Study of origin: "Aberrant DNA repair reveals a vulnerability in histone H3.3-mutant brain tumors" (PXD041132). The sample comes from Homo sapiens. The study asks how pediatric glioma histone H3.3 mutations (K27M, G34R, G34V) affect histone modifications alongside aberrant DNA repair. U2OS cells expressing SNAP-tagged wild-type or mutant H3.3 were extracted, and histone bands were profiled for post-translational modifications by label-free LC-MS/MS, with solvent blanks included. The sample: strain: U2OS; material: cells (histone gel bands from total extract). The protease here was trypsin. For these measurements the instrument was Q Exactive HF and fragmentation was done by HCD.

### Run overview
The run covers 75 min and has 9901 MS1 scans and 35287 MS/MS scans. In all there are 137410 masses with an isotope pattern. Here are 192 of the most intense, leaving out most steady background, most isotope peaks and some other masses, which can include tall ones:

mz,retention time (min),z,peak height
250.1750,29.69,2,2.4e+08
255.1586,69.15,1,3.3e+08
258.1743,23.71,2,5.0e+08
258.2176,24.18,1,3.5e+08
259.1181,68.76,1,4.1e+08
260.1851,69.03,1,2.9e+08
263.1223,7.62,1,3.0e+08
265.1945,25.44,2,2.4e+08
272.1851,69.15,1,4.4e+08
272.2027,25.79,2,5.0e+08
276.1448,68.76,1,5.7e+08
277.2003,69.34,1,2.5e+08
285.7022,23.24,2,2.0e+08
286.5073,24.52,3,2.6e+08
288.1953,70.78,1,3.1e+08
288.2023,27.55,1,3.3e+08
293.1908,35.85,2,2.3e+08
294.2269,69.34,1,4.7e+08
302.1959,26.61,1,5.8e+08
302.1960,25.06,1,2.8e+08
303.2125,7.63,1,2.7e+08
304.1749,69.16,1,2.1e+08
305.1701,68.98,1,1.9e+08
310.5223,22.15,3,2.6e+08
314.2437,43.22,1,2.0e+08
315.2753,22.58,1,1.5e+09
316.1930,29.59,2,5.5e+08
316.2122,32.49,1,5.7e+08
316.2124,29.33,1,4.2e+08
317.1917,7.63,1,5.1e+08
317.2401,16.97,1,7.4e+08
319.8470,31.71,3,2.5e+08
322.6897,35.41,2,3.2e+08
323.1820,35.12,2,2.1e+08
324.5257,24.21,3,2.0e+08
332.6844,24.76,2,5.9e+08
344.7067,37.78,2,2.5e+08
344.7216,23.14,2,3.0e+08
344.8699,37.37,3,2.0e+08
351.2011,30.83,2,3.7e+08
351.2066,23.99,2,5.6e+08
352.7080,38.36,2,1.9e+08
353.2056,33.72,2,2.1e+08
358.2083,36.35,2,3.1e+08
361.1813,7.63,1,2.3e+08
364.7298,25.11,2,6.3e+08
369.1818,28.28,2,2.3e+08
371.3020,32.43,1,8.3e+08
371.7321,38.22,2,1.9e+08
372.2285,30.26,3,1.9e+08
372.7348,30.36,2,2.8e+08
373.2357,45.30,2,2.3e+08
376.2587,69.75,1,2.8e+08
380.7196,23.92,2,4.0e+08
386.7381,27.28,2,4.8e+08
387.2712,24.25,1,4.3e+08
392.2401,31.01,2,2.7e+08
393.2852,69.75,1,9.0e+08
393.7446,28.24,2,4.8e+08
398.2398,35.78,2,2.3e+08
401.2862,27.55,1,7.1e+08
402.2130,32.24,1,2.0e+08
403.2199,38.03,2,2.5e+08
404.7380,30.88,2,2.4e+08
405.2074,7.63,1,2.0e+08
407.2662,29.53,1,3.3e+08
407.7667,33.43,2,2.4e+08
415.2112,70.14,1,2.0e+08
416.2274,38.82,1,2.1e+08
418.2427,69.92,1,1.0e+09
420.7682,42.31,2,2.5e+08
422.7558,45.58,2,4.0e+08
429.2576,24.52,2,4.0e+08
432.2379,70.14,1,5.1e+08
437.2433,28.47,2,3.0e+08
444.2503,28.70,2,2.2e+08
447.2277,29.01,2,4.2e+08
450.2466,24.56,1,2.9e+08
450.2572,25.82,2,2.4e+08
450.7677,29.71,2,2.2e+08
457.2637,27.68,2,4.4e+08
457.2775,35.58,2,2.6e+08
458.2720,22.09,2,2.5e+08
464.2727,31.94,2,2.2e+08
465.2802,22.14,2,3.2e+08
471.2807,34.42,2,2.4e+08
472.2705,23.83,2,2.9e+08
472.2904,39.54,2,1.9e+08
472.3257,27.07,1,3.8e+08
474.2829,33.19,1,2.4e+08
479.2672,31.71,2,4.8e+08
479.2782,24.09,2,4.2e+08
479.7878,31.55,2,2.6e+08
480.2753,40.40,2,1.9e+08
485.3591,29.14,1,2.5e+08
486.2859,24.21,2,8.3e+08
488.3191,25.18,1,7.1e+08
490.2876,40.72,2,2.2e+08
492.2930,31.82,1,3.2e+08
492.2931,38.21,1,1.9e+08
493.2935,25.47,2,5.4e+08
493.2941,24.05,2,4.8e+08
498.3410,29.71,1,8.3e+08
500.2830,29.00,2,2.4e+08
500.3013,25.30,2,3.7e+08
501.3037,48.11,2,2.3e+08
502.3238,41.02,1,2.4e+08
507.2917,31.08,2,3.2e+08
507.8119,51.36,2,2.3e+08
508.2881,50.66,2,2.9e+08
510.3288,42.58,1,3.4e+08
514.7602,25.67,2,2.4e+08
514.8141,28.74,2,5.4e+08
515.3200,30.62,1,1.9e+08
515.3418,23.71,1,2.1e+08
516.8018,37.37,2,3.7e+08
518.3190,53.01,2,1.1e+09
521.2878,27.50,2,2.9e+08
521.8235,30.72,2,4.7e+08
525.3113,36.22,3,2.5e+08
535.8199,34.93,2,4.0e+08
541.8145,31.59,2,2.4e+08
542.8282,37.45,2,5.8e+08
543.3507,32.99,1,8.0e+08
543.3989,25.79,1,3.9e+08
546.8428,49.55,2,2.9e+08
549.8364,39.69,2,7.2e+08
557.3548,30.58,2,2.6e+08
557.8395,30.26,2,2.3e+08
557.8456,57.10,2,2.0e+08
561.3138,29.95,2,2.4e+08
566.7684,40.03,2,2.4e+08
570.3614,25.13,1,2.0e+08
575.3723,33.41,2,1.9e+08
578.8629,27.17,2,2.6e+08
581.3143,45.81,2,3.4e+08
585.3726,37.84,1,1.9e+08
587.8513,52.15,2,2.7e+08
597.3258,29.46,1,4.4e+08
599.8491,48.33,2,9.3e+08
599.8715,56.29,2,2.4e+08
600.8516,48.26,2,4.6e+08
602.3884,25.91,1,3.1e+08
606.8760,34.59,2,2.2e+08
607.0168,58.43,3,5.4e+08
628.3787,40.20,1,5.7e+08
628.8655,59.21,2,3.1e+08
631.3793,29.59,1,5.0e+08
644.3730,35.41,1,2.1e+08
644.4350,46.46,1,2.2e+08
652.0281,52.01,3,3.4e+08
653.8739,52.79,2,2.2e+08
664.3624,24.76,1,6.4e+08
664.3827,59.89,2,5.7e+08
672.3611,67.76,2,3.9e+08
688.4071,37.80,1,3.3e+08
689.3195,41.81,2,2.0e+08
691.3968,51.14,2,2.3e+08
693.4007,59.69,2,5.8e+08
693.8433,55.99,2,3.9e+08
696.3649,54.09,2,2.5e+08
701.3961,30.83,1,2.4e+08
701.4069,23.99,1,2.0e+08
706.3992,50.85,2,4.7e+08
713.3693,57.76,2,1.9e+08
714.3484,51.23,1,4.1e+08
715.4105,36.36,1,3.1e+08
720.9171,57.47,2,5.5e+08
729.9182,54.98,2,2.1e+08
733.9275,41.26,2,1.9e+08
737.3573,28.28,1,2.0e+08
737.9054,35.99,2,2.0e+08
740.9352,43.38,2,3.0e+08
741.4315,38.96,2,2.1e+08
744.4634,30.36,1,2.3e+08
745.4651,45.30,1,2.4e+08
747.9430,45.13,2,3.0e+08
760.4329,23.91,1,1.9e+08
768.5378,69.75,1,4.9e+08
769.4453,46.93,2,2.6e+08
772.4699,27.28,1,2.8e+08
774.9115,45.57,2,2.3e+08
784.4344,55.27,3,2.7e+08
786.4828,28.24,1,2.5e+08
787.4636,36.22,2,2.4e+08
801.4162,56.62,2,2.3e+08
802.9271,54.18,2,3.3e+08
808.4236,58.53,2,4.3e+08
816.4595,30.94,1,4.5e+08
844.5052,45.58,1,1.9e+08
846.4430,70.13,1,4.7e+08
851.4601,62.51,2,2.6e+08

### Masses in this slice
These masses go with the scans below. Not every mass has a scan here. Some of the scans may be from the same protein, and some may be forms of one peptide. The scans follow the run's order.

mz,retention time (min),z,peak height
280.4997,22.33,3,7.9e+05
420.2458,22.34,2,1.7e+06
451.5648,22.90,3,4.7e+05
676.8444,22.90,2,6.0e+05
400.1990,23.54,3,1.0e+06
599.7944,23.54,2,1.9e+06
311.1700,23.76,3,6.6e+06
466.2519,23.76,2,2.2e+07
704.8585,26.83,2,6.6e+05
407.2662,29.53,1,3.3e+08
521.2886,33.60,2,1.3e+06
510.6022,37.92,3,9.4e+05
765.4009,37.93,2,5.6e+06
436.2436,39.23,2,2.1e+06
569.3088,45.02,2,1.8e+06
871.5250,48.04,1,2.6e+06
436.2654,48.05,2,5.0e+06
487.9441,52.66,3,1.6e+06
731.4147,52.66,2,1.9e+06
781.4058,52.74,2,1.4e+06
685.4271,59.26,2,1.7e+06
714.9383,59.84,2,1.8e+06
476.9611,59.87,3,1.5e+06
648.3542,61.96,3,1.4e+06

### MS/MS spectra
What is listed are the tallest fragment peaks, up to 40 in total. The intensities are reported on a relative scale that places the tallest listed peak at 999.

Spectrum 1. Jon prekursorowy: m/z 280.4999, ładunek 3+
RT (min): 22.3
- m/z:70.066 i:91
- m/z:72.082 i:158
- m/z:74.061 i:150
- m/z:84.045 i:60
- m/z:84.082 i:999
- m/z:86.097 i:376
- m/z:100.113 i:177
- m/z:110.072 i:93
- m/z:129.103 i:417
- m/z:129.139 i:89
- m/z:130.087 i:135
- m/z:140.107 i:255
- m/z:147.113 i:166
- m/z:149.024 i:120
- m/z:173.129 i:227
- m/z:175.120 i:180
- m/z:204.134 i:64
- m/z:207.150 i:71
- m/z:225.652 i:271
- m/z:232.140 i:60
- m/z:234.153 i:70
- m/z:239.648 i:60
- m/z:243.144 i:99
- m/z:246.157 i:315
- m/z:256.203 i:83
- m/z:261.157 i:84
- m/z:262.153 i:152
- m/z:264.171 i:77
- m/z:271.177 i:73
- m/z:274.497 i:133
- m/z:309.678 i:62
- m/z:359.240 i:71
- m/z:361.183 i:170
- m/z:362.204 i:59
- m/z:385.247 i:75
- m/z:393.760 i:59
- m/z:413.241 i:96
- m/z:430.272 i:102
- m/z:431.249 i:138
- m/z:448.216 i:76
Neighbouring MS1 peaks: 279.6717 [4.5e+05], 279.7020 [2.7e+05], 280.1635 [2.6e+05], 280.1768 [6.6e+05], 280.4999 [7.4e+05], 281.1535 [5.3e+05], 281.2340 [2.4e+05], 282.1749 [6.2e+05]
Proposed peptides:
1. RK(prop)HTGGK, 85%
Source protein: Small ribosomal subunit protein uS8 (RPS15A, P62244)
Fragment annotation: K-NH3 immonium 84.082, y1-H2O 129.103, y1 147.113, y1++ 74.061, y1-NH3 130.087, prec-H2O+++ 274.497, y3-H2O 243.144, H immonium 110.072, y3 261.157, y2 204.134, b5-H2O++ 309.678, b3++ 239.648, y4 362.204

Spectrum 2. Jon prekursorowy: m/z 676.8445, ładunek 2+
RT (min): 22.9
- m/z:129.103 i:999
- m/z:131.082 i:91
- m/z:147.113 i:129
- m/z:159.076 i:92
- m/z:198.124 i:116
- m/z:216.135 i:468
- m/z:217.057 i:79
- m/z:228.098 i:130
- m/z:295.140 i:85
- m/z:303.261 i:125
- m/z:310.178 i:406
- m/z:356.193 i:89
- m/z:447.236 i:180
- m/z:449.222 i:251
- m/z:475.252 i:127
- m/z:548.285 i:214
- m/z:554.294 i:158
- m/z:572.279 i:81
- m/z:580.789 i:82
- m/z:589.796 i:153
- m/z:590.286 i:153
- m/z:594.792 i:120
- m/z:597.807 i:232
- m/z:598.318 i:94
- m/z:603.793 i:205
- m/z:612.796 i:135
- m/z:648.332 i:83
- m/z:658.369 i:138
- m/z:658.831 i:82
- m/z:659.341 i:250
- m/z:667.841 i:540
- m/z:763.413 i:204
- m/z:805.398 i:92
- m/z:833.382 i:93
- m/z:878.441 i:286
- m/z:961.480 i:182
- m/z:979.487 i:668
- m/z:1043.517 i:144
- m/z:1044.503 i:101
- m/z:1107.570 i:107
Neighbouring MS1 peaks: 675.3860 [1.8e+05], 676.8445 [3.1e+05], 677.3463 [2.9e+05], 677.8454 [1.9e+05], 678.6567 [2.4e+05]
Proposed peptides:
1. GTSKTDSKTHYK, 99%
Source protein: Serine/arginine-rich splicing factor 10 (SRSF10, O75494)
Fragment annotation: y1-H2O 129.103, y8 979.487, prec-H2O++ 667.841, int. SK 216.135, y2 310.178, y7 878.441, y10++ 597.807, y4 548.285, b11++ 603.793, y6 763.413, y8-H2O 961.480, y3 447.236, y9++ 554.294, b6 590.286, b10 1043.517, y5-H2O 658.369, b3-H2O 228.098, y1 147.113, b5 475.252, b11-H2O++ 594.792, int. SK-H2O 198.124, y9 1107.570, b2 159.076, b8 805.398, a2 131.082, b4-H2O 356.193, y11++ 648.332

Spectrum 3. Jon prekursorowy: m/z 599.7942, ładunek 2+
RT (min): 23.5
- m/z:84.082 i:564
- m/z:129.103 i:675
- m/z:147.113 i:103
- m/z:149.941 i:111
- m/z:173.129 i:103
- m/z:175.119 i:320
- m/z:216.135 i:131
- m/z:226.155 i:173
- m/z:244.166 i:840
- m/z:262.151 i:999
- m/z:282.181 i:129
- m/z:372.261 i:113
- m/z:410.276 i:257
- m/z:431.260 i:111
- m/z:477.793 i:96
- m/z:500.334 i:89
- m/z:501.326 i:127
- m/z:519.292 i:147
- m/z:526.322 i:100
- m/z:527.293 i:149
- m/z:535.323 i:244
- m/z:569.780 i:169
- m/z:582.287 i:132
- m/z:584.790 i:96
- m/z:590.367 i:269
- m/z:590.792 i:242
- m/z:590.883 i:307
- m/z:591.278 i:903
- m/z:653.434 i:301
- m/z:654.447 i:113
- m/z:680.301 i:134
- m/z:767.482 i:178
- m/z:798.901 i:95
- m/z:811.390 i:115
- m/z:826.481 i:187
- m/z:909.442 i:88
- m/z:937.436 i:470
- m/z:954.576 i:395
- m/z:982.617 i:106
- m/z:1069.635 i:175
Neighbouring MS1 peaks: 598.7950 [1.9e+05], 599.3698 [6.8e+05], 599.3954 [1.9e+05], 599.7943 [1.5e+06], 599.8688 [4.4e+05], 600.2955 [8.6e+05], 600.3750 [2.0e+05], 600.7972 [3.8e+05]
Proposed peptides:
1. SGSRYEKESR, 90%
Source protein: Serine/arginine-rich splicing factor 10 (SRSF10, O75494)
Fragment annotation: y2 262.151, prec-NH3++ 591.278, K-NH3 immonium 84.082, b8 937.436, y1 175.119, prec-H2O++ 590.792, y4 519.292, b6 680.301, y6 811.390, a8 909.442

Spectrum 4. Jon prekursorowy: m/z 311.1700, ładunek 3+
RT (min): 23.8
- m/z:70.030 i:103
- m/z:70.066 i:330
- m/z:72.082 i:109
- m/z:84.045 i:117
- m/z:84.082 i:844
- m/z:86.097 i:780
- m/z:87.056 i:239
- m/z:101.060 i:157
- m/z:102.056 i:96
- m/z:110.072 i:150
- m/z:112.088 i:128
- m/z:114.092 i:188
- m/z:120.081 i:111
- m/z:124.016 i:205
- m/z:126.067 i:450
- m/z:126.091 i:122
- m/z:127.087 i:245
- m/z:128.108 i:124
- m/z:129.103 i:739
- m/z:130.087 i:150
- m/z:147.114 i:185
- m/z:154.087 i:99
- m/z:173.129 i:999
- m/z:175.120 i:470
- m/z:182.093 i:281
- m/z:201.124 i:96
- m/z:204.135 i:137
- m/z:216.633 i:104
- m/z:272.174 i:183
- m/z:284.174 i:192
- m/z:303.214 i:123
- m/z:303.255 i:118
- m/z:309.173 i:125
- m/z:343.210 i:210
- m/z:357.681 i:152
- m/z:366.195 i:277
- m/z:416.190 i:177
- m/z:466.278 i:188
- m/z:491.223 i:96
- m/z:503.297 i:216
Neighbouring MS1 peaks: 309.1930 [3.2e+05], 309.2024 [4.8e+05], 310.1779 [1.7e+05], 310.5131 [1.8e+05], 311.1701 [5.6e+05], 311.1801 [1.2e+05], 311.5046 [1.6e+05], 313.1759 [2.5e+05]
Proposed peptides:
1. SINNAEKR, 99%
Source protein: Small ribosomal subunit protein uS8 (RPS15A, P62244)
Fragment annotation: a2 173.129, K-NH3 immonium 84.082, L/I immonium 86.097, y1 175.120, y6++ 366.195, N immonium 87.056, y4 503.297, y6-NH3++ 357.681, R-NH3 immonium 112.088, y5++ 309.173, y2 303.214, E-H2O immonium 84.045, y3++ 216.633, E immonium 102.056, b2 201.124

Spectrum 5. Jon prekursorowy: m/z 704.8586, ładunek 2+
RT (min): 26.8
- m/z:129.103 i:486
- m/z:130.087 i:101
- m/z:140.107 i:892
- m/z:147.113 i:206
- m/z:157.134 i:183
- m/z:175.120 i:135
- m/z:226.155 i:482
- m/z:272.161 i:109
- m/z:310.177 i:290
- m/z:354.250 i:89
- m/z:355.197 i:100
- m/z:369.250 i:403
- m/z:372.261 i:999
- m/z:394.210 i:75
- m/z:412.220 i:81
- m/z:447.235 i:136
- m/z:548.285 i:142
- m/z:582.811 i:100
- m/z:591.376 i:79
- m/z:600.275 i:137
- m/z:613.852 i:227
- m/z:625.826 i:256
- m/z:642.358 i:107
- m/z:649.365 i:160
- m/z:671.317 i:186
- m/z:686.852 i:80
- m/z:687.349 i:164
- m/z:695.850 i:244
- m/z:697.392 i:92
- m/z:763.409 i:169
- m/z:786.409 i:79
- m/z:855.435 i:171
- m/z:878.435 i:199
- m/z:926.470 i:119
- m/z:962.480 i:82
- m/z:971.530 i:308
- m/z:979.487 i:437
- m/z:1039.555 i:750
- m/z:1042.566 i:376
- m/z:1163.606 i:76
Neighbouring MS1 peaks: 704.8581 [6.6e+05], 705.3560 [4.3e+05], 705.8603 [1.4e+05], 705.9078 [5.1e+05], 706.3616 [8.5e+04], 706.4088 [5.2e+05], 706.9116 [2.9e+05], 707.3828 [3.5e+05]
Relative to scan 2, the neutral mass is about 56.03 Da heavier. Recurring here: that scan's y1, y2, y3, y4, y6, y7 and y8. Shifted by that mass, divided by the ion's charge: that scan's y9 to 1163.606, y10++ to 625.826.
Proposed peptides:
1. GTSK(prop)TDSKTHYK, 90%
Source protein: Serine/arginine-rich splicing factor 10 (SRSF10, O75494)
Fragment annotation: y1-H2O 129.103, y8 979.487, y2 310.177, y10++ 625.826, prec-H2O++ 695.850, y1 147.113, y7 878.435, y6 763.409, y4 548.285, y3 447.235, y1-NH3 130.087, b9 962.480, b4-H2O 412.220, y9 1163.606

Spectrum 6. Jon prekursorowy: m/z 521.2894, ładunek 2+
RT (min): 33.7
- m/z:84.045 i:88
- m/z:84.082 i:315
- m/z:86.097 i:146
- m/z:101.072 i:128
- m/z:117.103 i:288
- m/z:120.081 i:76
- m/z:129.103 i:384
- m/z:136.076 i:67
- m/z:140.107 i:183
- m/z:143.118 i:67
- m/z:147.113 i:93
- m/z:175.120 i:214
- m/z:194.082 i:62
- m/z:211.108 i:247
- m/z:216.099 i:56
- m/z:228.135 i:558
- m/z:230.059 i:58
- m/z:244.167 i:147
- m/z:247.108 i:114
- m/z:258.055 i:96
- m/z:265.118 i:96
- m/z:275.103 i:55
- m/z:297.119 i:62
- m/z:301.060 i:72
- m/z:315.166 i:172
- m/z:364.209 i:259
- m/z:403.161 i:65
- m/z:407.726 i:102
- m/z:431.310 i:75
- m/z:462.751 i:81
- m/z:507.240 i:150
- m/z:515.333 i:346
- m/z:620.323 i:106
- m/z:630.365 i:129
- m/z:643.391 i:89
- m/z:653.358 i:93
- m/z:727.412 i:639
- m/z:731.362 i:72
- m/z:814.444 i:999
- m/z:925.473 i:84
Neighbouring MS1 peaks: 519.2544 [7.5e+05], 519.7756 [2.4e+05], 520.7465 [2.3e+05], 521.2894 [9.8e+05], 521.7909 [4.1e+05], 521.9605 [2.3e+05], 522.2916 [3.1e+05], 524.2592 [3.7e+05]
Proposed peptides:
1. VQSPDGVK(prop)R, 85%
Source protein: Nuclear protein localization protein 4 homolog (NPLOC4, Q8TAT6)
Fragment annotation: y7 814.444, y6 727.412, b2 228.135, y4 515.333, y6++ 364.209, b2-NH3 211.108, y1 175.120, b3 315.166, y5 630.365, Q immonium 101.072, y7++ 407.726, Q-NH3 immonium 84.045, y8-NH3 925.473, y8-H2O++ 462.751, int. QS 216.099

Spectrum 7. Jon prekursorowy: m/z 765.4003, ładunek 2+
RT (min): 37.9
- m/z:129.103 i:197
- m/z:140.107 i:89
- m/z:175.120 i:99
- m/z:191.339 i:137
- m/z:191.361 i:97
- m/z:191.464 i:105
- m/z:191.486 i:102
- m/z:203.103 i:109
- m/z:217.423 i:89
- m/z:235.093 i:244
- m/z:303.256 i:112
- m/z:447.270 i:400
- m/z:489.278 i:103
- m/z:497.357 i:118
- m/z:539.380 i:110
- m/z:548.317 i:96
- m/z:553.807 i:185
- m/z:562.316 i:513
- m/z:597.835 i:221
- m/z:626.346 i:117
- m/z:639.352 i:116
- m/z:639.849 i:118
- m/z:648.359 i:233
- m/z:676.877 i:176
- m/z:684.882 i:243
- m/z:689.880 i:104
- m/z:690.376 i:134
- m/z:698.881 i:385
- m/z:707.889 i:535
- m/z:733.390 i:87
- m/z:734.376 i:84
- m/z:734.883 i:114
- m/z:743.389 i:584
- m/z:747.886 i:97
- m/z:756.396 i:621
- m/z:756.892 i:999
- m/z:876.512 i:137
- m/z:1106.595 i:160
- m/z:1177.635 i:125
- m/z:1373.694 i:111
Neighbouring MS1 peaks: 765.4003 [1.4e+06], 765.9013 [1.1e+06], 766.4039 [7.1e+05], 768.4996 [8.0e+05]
Proposed peptides:
1. RLIRGPAETEATTD, 99%
Source protein: Twinfilin-1 (TWF1, Q12792)
Fragment annotation: prec-NH3++ 756.892, prec-H2O++ 756.396, b10++ 562.316, b8++ 447.270, b13++ 698.881, y2 235.093, b12++ 648.359, b11++ 597.835, b10-NH3++ 553.807, b10-NH3 1106.595, b8-NH3 876.512, b13-H2O++ isotope 690.376, b11-NH3 1177.635, b12-NH3++ 639.849, b12-H2O++ 639.352, y13 1373.694, b4 539.380, int. TT 203.103, b13-H2O++ 689.880, b9-NH3++ 489.278

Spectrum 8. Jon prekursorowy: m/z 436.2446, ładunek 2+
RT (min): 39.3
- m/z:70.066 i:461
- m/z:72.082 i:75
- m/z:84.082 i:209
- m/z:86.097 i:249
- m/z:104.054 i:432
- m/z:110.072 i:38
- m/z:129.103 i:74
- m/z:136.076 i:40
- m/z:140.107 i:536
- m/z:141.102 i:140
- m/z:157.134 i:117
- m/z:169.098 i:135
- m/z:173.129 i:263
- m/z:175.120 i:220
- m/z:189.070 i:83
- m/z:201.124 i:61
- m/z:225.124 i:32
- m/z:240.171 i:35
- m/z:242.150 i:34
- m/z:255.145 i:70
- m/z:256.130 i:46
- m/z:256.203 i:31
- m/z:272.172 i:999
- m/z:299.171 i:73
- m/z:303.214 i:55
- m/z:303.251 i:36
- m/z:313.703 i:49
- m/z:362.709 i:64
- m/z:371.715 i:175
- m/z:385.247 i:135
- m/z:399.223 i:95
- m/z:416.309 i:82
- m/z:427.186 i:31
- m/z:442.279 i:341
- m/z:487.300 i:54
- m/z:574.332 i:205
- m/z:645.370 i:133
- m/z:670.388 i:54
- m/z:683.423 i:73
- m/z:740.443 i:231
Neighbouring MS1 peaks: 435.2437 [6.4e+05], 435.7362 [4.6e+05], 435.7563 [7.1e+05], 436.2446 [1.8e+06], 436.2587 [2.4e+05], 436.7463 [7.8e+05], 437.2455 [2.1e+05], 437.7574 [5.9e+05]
Proposed peptides:
1. MGGK(prop)GIPR, 90%
Source protein: DnaJ homolog subfamily A member 3, mitochondrial (DNAJA3, Q96EY1)
Fragment annotation: y2 272.172, P immonium 70.066, M immonium 104.054, y4 442.279, L/I immonium 86.097, y7 740.443, y1 175.120, b2 189.070, y6 683.423, int. GGK(prop) 299.171, y2-NH3 255.145, y5++ 313.703, int. GK(prop) 242.150

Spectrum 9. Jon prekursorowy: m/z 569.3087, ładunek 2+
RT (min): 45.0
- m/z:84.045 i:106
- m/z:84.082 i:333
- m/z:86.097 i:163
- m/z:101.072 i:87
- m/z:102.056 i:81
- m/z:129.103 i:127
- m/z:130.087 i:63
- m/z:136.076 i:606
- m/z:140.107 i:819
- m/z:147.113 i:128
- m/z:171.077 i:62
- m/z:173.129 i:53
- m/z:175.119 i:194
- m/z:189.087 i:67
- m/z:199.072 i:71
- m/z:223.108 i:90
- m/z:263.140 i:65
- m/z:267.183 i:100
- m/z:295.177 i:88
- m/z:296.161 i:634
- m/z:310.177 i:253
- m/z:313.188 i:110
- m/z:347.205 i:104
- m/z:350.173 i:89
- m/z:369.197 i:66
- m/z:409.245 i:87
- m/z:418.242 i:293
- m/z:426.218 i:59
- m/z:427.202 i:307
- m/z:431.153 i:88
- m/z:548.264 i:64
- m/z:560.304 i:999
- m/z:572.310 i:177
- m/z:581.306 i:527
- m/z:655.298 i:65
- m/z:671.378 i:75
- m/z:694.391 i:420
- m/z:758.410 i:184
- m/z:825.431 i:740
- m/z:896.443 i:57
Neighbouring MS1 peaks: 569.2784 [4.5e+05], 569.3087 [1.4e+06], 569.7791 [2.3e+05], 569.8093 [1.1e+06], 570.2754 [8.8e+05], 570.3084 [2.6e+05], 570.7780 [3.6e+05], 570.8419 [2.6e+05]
Proposed peptides:
1. QK(prop)MLYAATR, 90%
Source protein: Twinfilin-1 (TWF1, Q12792)
Fragment annotation: prec-H2O++ 560.304, y7 825.431, b2-NH3 296.161, Y immonium 136.076, y5 581.306, y6 694.391, b3-NH3 427.202, y4 418.242, y1 175.119, L/I immonium 86.097, b2 313.188, Q-NH3 immonium 84.045, y3 347.205, b2-H2O 295.177, a1 101.072, b3-H2O 426.218

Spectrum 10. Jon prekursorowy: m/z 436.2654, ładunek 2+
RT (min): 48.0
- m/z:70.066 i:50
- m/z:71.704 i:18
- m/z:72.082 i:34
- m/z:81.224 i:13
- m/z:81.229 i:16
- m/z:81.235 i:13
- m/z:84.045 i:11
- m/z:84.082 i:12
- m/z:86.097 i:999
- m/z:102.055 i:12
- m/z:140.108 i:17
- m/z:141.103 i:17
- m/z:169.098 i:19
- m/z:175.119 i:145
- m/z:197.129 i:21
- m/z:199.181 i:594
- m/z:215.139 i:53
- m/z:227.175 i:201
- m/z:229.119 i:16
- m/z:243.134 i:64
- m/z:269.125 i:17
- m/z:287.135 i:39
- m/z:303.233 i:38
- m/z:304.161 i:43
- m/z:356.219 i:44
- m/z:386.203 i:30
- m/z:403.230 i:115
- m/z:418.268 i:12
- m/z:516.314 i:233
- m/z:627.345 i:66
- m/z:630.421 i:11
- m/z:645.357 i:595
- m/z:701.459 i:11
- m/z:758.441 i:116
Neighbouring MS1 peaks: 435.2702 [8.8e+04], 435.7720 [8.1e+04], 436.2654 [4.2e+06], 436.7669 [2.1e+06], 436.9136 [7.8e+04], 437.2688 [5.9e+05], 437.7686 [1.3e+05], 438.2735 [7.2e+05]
Proposed peptides:
1. LLEIVER, 95%
Source protein: Twinfilin-1 (TWF1, Q12792)
Fragment annotation: L/I immonium 86.097, y5 645.357, a2 199.181, y4 516.314, b2 227.175, y1 175.119, y6 758.441, y3 403.230, y5-H2O 627.345, int. LE 243.134, int. LE-CO 215.139, b3 356.219, y2 304.161, y2-NH3 287.135, V immonium 72.082, y3-NH3 386.203, int. VE 229.119, E immonium 102.055, E-H2O immonium 84.045

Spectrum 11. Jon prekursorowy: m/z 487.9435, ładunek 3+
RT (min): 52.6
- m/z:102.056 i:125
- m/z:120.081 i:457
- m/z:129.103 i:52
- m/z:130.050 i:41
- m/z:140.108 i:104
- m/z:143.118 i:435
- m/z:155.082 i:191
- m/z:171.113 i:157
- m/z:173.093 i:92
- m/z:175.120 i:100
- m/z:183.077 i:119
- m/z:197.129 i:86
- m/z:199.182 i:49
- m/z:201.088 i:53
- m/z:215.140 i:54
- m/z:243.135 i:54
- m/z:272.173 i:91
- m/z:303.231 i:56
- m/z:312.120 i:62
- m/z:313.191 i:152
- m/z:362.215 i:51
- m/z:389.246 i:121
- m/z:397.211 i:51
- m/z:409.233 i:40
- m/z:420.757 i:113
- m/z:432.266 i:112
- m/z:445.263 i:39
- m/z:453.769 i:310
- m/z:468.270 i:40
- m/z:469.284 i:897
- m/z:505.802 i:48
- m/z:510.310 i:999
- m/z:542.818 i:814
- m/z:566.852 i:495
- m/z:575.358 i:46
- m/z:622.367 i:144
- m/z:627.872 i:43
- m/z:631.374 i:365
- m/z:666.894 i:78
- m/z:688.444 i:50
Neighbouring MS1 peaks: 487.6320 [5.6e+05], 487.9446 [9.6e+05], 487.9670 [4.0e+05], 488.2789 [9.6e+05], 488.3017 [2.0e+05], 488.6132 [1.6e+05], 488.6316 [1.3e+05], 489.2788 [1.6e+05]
Proposed peptides:
1. EAEILEVLRHPR, 99%
Source protein: Oxygen-dependent coproporphyrinogen-III oxidase, mitochondrial (CPOX, P36551)
Fragment annotation: y8++ 510.310, y9++ 566.852, y10++ 631.374, y7++ 453.769, y10-H2O++ 622.367, a1 102.056, y6++ 389.246, b2-H2O 183.077, y1 175.120, a2 173.093, y2 272.173, y11++ 666.894, b3-H2O 312.120, int. EI 243.135, int. EI-CO 215.140, b2 201.088, y3 409.233

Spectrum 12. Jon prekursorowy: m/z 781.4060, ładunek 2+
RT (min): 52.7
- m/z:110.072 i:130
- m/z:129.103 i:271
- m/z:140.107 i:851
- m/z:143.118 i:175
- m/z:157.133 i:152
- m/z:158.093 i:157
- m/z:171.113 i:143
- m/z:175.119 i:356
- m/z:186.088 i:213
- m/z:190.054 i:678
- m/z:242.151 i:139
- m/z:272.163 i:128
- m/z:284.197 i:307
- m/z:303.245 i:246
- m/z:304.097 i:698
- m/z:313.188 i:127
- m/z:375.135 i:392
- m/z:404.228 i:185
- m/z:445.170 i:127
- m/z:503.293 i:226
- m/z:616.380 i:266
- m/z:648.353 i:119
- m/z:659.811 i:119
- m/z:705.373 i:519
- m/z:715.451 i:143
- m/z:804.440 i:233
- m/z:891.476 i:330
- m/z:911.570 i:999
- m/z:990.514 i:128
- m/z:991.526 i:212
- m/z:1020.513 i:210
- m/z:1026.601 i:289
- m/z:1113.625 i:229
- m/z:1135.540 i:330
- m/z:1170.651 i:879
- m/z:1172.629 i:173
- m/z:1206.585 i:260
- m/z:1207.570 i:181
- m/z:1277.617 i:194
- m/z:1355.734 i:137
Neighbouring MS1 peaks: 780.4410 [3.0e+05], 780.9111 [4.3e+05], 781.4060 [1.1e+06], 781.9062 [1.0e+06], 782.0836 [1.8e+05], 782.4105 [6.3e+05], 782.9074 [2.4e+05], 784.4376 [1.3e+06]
Proposed peptides:
1. GILAADESVGSMAK(prop)R selected as M+1, 90%
Source protein: Fructose-bisphosphate aldolase C (ALDOC, P09972)
Fragment annotation: y6 705.373, y1 175.119, y8 891.476, y10 1135.540, b3 284.197, y11 1206.585, y7 804.440, y9 1020.513, y12 1277.617, a2 143.118, y1-NH3 158.093, b2 171.113, y5 648.353

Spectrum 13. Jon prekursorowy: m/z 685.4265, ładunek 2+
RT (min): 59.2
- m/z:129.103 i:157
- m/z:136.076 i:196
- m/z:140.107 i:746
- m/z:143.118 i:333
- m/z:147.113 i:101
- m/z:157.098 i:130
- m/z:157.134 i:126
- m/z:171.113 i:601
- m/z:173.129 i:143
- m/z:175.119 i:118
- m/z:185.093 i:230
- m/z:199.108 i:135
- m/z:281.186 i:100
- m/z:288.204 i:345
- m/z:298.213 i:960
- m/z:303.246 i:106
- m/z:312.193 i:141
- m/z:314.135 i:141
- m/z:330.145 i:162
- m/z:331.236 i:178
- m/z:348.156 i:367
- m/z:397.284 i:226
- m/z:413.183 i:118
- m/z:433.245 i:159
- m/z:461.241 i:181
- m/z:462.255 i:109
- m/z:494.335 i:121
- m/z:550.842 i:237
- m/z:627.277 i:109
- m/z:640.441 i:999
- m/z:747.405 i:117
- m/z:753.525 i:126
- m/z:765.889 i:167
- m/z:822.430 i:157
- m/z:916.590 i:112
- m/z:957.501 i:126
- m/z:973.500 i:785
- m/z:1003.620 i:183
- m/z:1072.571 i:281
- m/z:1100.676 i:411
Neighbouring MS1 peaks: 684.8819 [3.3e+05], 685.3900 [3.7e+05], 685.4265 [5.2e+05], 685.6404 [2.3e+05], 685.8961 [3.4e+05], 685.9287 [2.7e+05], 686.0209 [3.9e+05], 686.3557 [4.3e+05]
Proposed peptides:
1. AVVPSYIPLVK(prop)K, 90%
Source protein: Oxygen-dependent coproporphyrinogen-III oxidase, mitochondrial (CPOX, P36551)
Fragment annotation: y5 640.441, b2 171.113, y9 1100.676, int. PSY 348.156, a2 143.118, y9++ 550.842, int. LVK(prop) 397.284, Y immonium 136.076, y8 1003.620, int. PSYI 461.241, y2 331.236, int. PSY-H2O 330.145, y1-H2O 129.103, y6 753.525, int. PLVK(prop) 494.335, y7 916.590, y1 147.113

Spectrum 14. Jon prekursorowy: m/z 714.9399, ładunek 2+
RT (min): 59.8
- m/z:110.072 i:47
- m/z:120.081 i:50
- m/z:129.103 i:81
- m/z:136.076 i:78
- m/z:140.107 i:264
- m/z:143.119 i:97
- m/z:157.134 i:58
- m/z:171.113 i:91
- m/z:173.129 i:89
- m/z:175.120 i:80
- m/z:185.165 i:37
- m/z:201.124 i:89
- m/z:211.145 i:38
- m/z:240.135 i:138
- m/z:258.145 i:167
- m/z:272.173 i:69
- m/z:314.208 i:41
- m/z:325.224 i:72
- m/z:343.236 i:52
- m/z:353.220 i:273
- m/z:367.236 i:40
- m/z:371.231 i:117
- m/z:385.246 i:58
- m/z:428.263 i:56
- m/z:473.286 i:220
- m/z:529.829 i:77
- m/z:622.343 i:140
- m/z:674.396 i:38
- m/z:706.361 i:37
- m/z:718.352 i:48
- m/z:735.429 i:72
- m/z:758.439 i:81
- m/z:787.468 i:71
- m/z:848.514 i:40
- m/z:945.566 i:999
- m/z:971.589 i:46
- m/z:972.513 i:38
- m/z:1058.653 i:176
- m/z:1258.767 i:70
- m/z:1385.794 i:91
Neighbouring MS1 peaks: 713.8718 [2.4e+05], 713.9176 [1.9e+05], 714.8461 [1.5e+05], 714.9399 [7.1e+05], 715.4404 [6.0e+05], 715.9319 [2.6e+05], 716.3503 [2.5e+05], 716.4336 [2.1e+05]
Proposed peptides:
1. AVSILPLLGHGVPR, 99%
Source protein: WW domain-binding protein 11 (WBP11, Q9Y2W2)
Fragment annotation: y9 945.566, b4-H2O 353.220, y9++ 473.286, b3 258.145, y6 622.343, b3-H2O 240.135, b4 371.231, a2 143.119, b2 171.113, int. SI 201.124, int. SI-CO 173.129, y1 175.120, y7 735.429, y12 1258.767, y2 272.173, y4 428.263, a4 343.236, H immonium 110.072, int. SIL 314.208, y8 848.514, int. LP 211.145

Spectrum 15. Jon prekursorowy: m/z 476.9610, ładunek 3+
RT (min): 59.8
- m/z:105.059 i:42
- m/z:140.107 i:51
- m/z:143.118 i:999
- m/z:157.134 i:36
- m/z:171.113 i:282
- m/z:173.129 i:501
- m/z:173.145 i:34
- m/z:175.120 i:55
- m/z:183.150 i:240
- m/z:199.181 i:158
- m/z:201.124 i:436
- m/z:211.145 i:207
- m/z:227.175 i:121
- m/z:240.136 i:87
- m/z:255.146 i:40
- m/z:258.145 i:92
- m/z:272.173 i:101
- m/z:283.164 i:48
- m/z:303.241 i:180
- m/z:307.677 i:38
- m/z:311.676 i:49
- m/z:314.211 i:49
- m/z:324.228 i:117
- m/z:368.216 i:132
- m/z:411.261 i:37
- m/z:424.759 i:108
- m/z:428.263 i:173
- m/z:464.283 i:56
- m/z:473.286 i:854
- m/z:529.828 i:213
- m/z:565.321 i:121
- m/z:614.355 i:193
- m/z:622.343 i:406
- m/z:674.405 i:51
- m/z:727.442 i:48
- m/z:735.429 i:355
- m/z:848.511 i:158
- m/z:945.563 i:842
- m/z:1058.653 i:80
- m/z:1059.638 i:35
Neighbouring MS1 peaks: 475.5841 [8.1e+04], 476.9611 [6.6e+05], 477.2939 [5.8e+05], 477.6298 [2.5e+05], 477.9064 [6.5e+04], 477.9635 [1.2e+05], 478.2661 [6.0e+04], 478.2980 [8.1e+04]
Same neutral mass as scan 14, in a different charge state and at about the same time. Recurring here: scan 14's y1, y2, y4, y6, y7, y8, y9 and y9++.
Proposed peptides:
1. AVSILPLLGHGVPR, 99%
Source protein: WW domain-binding protein 11 (WBP11, Q9Y2W2)
Fragment annotation: a2 143.118, y9++ 473.286, y9 945.563, int. SI-CO 173.129, int. SI 201.124, y6 622.343, y7 735.429, b2 171.113, int. LP-CO 183.150, b11++ 529.828, int. LP 211.145, y4 428.263, int. IL-CO 199.181, y8 848.511, y7++ 368.216, y5 565.321, int. IL 227.175, int. ILP 324.228, y8++ 424.759, y2 272.173, b3 258.145, b3-H2O 240.136, y1 175.120, int. SIL 314.211, y6++ 311.676, y5++ 283.164, y2-NH3 255.146, int. SILP 411.261

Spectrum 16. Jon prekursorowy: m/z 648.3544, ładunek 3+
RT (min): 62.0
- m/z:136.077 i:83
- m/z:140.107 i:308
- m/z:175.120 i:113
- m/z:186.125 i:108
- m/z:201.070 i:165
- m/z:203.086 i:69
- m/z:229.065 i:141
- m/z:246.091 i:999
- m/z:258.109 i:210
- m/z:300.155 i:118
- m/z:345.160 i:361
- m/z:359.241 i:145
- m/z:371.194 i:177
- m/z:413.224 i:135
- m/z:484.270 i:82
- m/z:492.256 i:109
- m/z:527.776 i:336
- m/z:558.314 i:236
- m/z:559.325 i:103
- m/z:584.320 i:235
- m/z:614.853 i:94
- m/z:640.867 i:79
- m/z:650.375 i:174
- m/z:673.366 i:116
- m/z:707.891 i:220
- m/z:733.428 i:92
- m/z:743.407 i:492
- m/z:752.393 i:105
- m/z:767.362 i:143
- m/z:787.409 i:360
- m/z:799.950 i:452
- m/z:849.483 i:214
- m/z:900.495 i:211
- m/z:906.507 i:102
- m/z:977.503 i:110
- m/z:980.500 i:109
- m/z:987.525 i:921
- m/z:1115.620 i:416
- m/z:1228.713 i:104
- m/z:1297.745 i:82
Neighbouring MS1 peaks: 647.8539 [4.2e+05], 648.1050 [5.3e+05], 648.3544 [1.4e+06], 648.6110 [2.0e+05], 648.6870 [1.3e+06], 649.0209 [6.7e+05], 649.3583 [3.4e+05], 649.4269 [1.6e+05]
Proposed peptides:
1. MNVLADALKSINNAEK(prop)R, 90%
Source protein: Small ribosomal subunit protein uS8 (RPS15A, P62244)
Fragment annotation: b2 246.091, y8 987.525, y13++ 743.407, y14++ 799.950, y9 1115.620, b3 345.160, y6 787.409, y9++ 558.314, y12++ 707.891, y15++ 849.483, y7 900.495, int. ADA 258.109, int. LADA 371.194, y11++ 650.375, y2 359.241, b2-NH3 229.065, int. LAD 300.155, y5 673.366, y1 175.120, y10 1228.713, y4 559.325, y16++ 906.507, y10++ 614.853

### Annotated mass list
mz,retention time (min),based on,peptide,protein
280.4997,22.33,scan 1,RK(prop)HTGGK,RPS15A
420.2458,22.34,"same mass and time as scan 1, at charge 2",RK(prop)HTGGK,RPS15A
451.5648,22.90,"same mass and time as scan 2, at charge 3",GTSKTDSKTHYK,SRSF10
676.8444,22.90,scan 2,GTSKTDSKTHYK,SRSF10
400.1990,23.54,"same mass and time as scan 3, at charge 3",SGSRYEKESR,SRSF10
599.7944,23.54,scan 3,SGSRYEKESR,SRSF10
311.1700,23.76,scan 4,SINNAEKR,RPS15A
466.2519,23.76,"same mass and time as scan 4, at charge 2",SINNAEKR,RPS15A
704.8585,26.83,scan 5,GTSK(prop)TDSKTHYK,SRSF10
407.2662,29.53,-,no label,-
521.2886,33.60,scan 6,VQSPDGVK(prop)R,NPLOC4
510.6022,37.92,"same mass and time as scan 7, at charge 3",RLIRGPAETEATTD,TWF1
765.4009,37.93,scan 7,RLIRGPAETEATTD,TWF1
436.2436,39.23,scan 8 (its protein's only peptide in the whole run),MGGK(prop)GIPR,DNAJA3 (rests on one peptide)
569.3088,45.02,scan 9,QK(prop)MLYAATR,TWF1
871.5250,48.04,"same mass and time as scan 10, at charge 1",LLEIVER,TWF1
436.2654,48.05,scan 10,LLEIVER,TWF1
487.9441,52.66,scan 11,EAEILEVLRHPR,CPOX
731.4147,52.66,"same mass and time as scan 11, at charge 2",EAEILEVLRHPR,CPOX
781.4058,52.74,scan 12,GILAADESVGSMAK(prop)R selected as M+1,ALDOC
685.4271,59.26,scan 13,AVVPSYIPLVK(prop)K,CPOX
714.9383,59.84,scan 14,AVSILPLLGHGVPR,WBP11
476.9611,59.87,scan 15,AVSILPLLGHGVPR,WBP11
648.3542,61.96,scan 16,MNVLADALKSINNAEK(prop)R,RPS15A

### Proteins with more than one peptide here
- Scans 1, 4 and 16: 3 peptides of Small ribosomal subunit protein uS8 (RPS15A, P62244). These scans cover residues 4-20 and 118-124 of its 130 residues.
- Scans 2, 3 and 5: 2 peptides of Serine/arginine-rich splicing factor 10 (SRSF10, O75494). These scans cover residues 207-228 of its 262 residues.
- Scans 7, 9 and 10: 3 peptides of Twinfilin-1 (TWF1, Q12792). These scans cover residues 97-105, 279-285 and 337-350 of its 350 residues.
- Scans 11 and 13: 2 peptides of Oxygen-dependent coproporphyrinogen-III oxidase, mitochondrial (CPOX, P36551). These scans cover residues 360-371 and 439-450 of its 454 residues.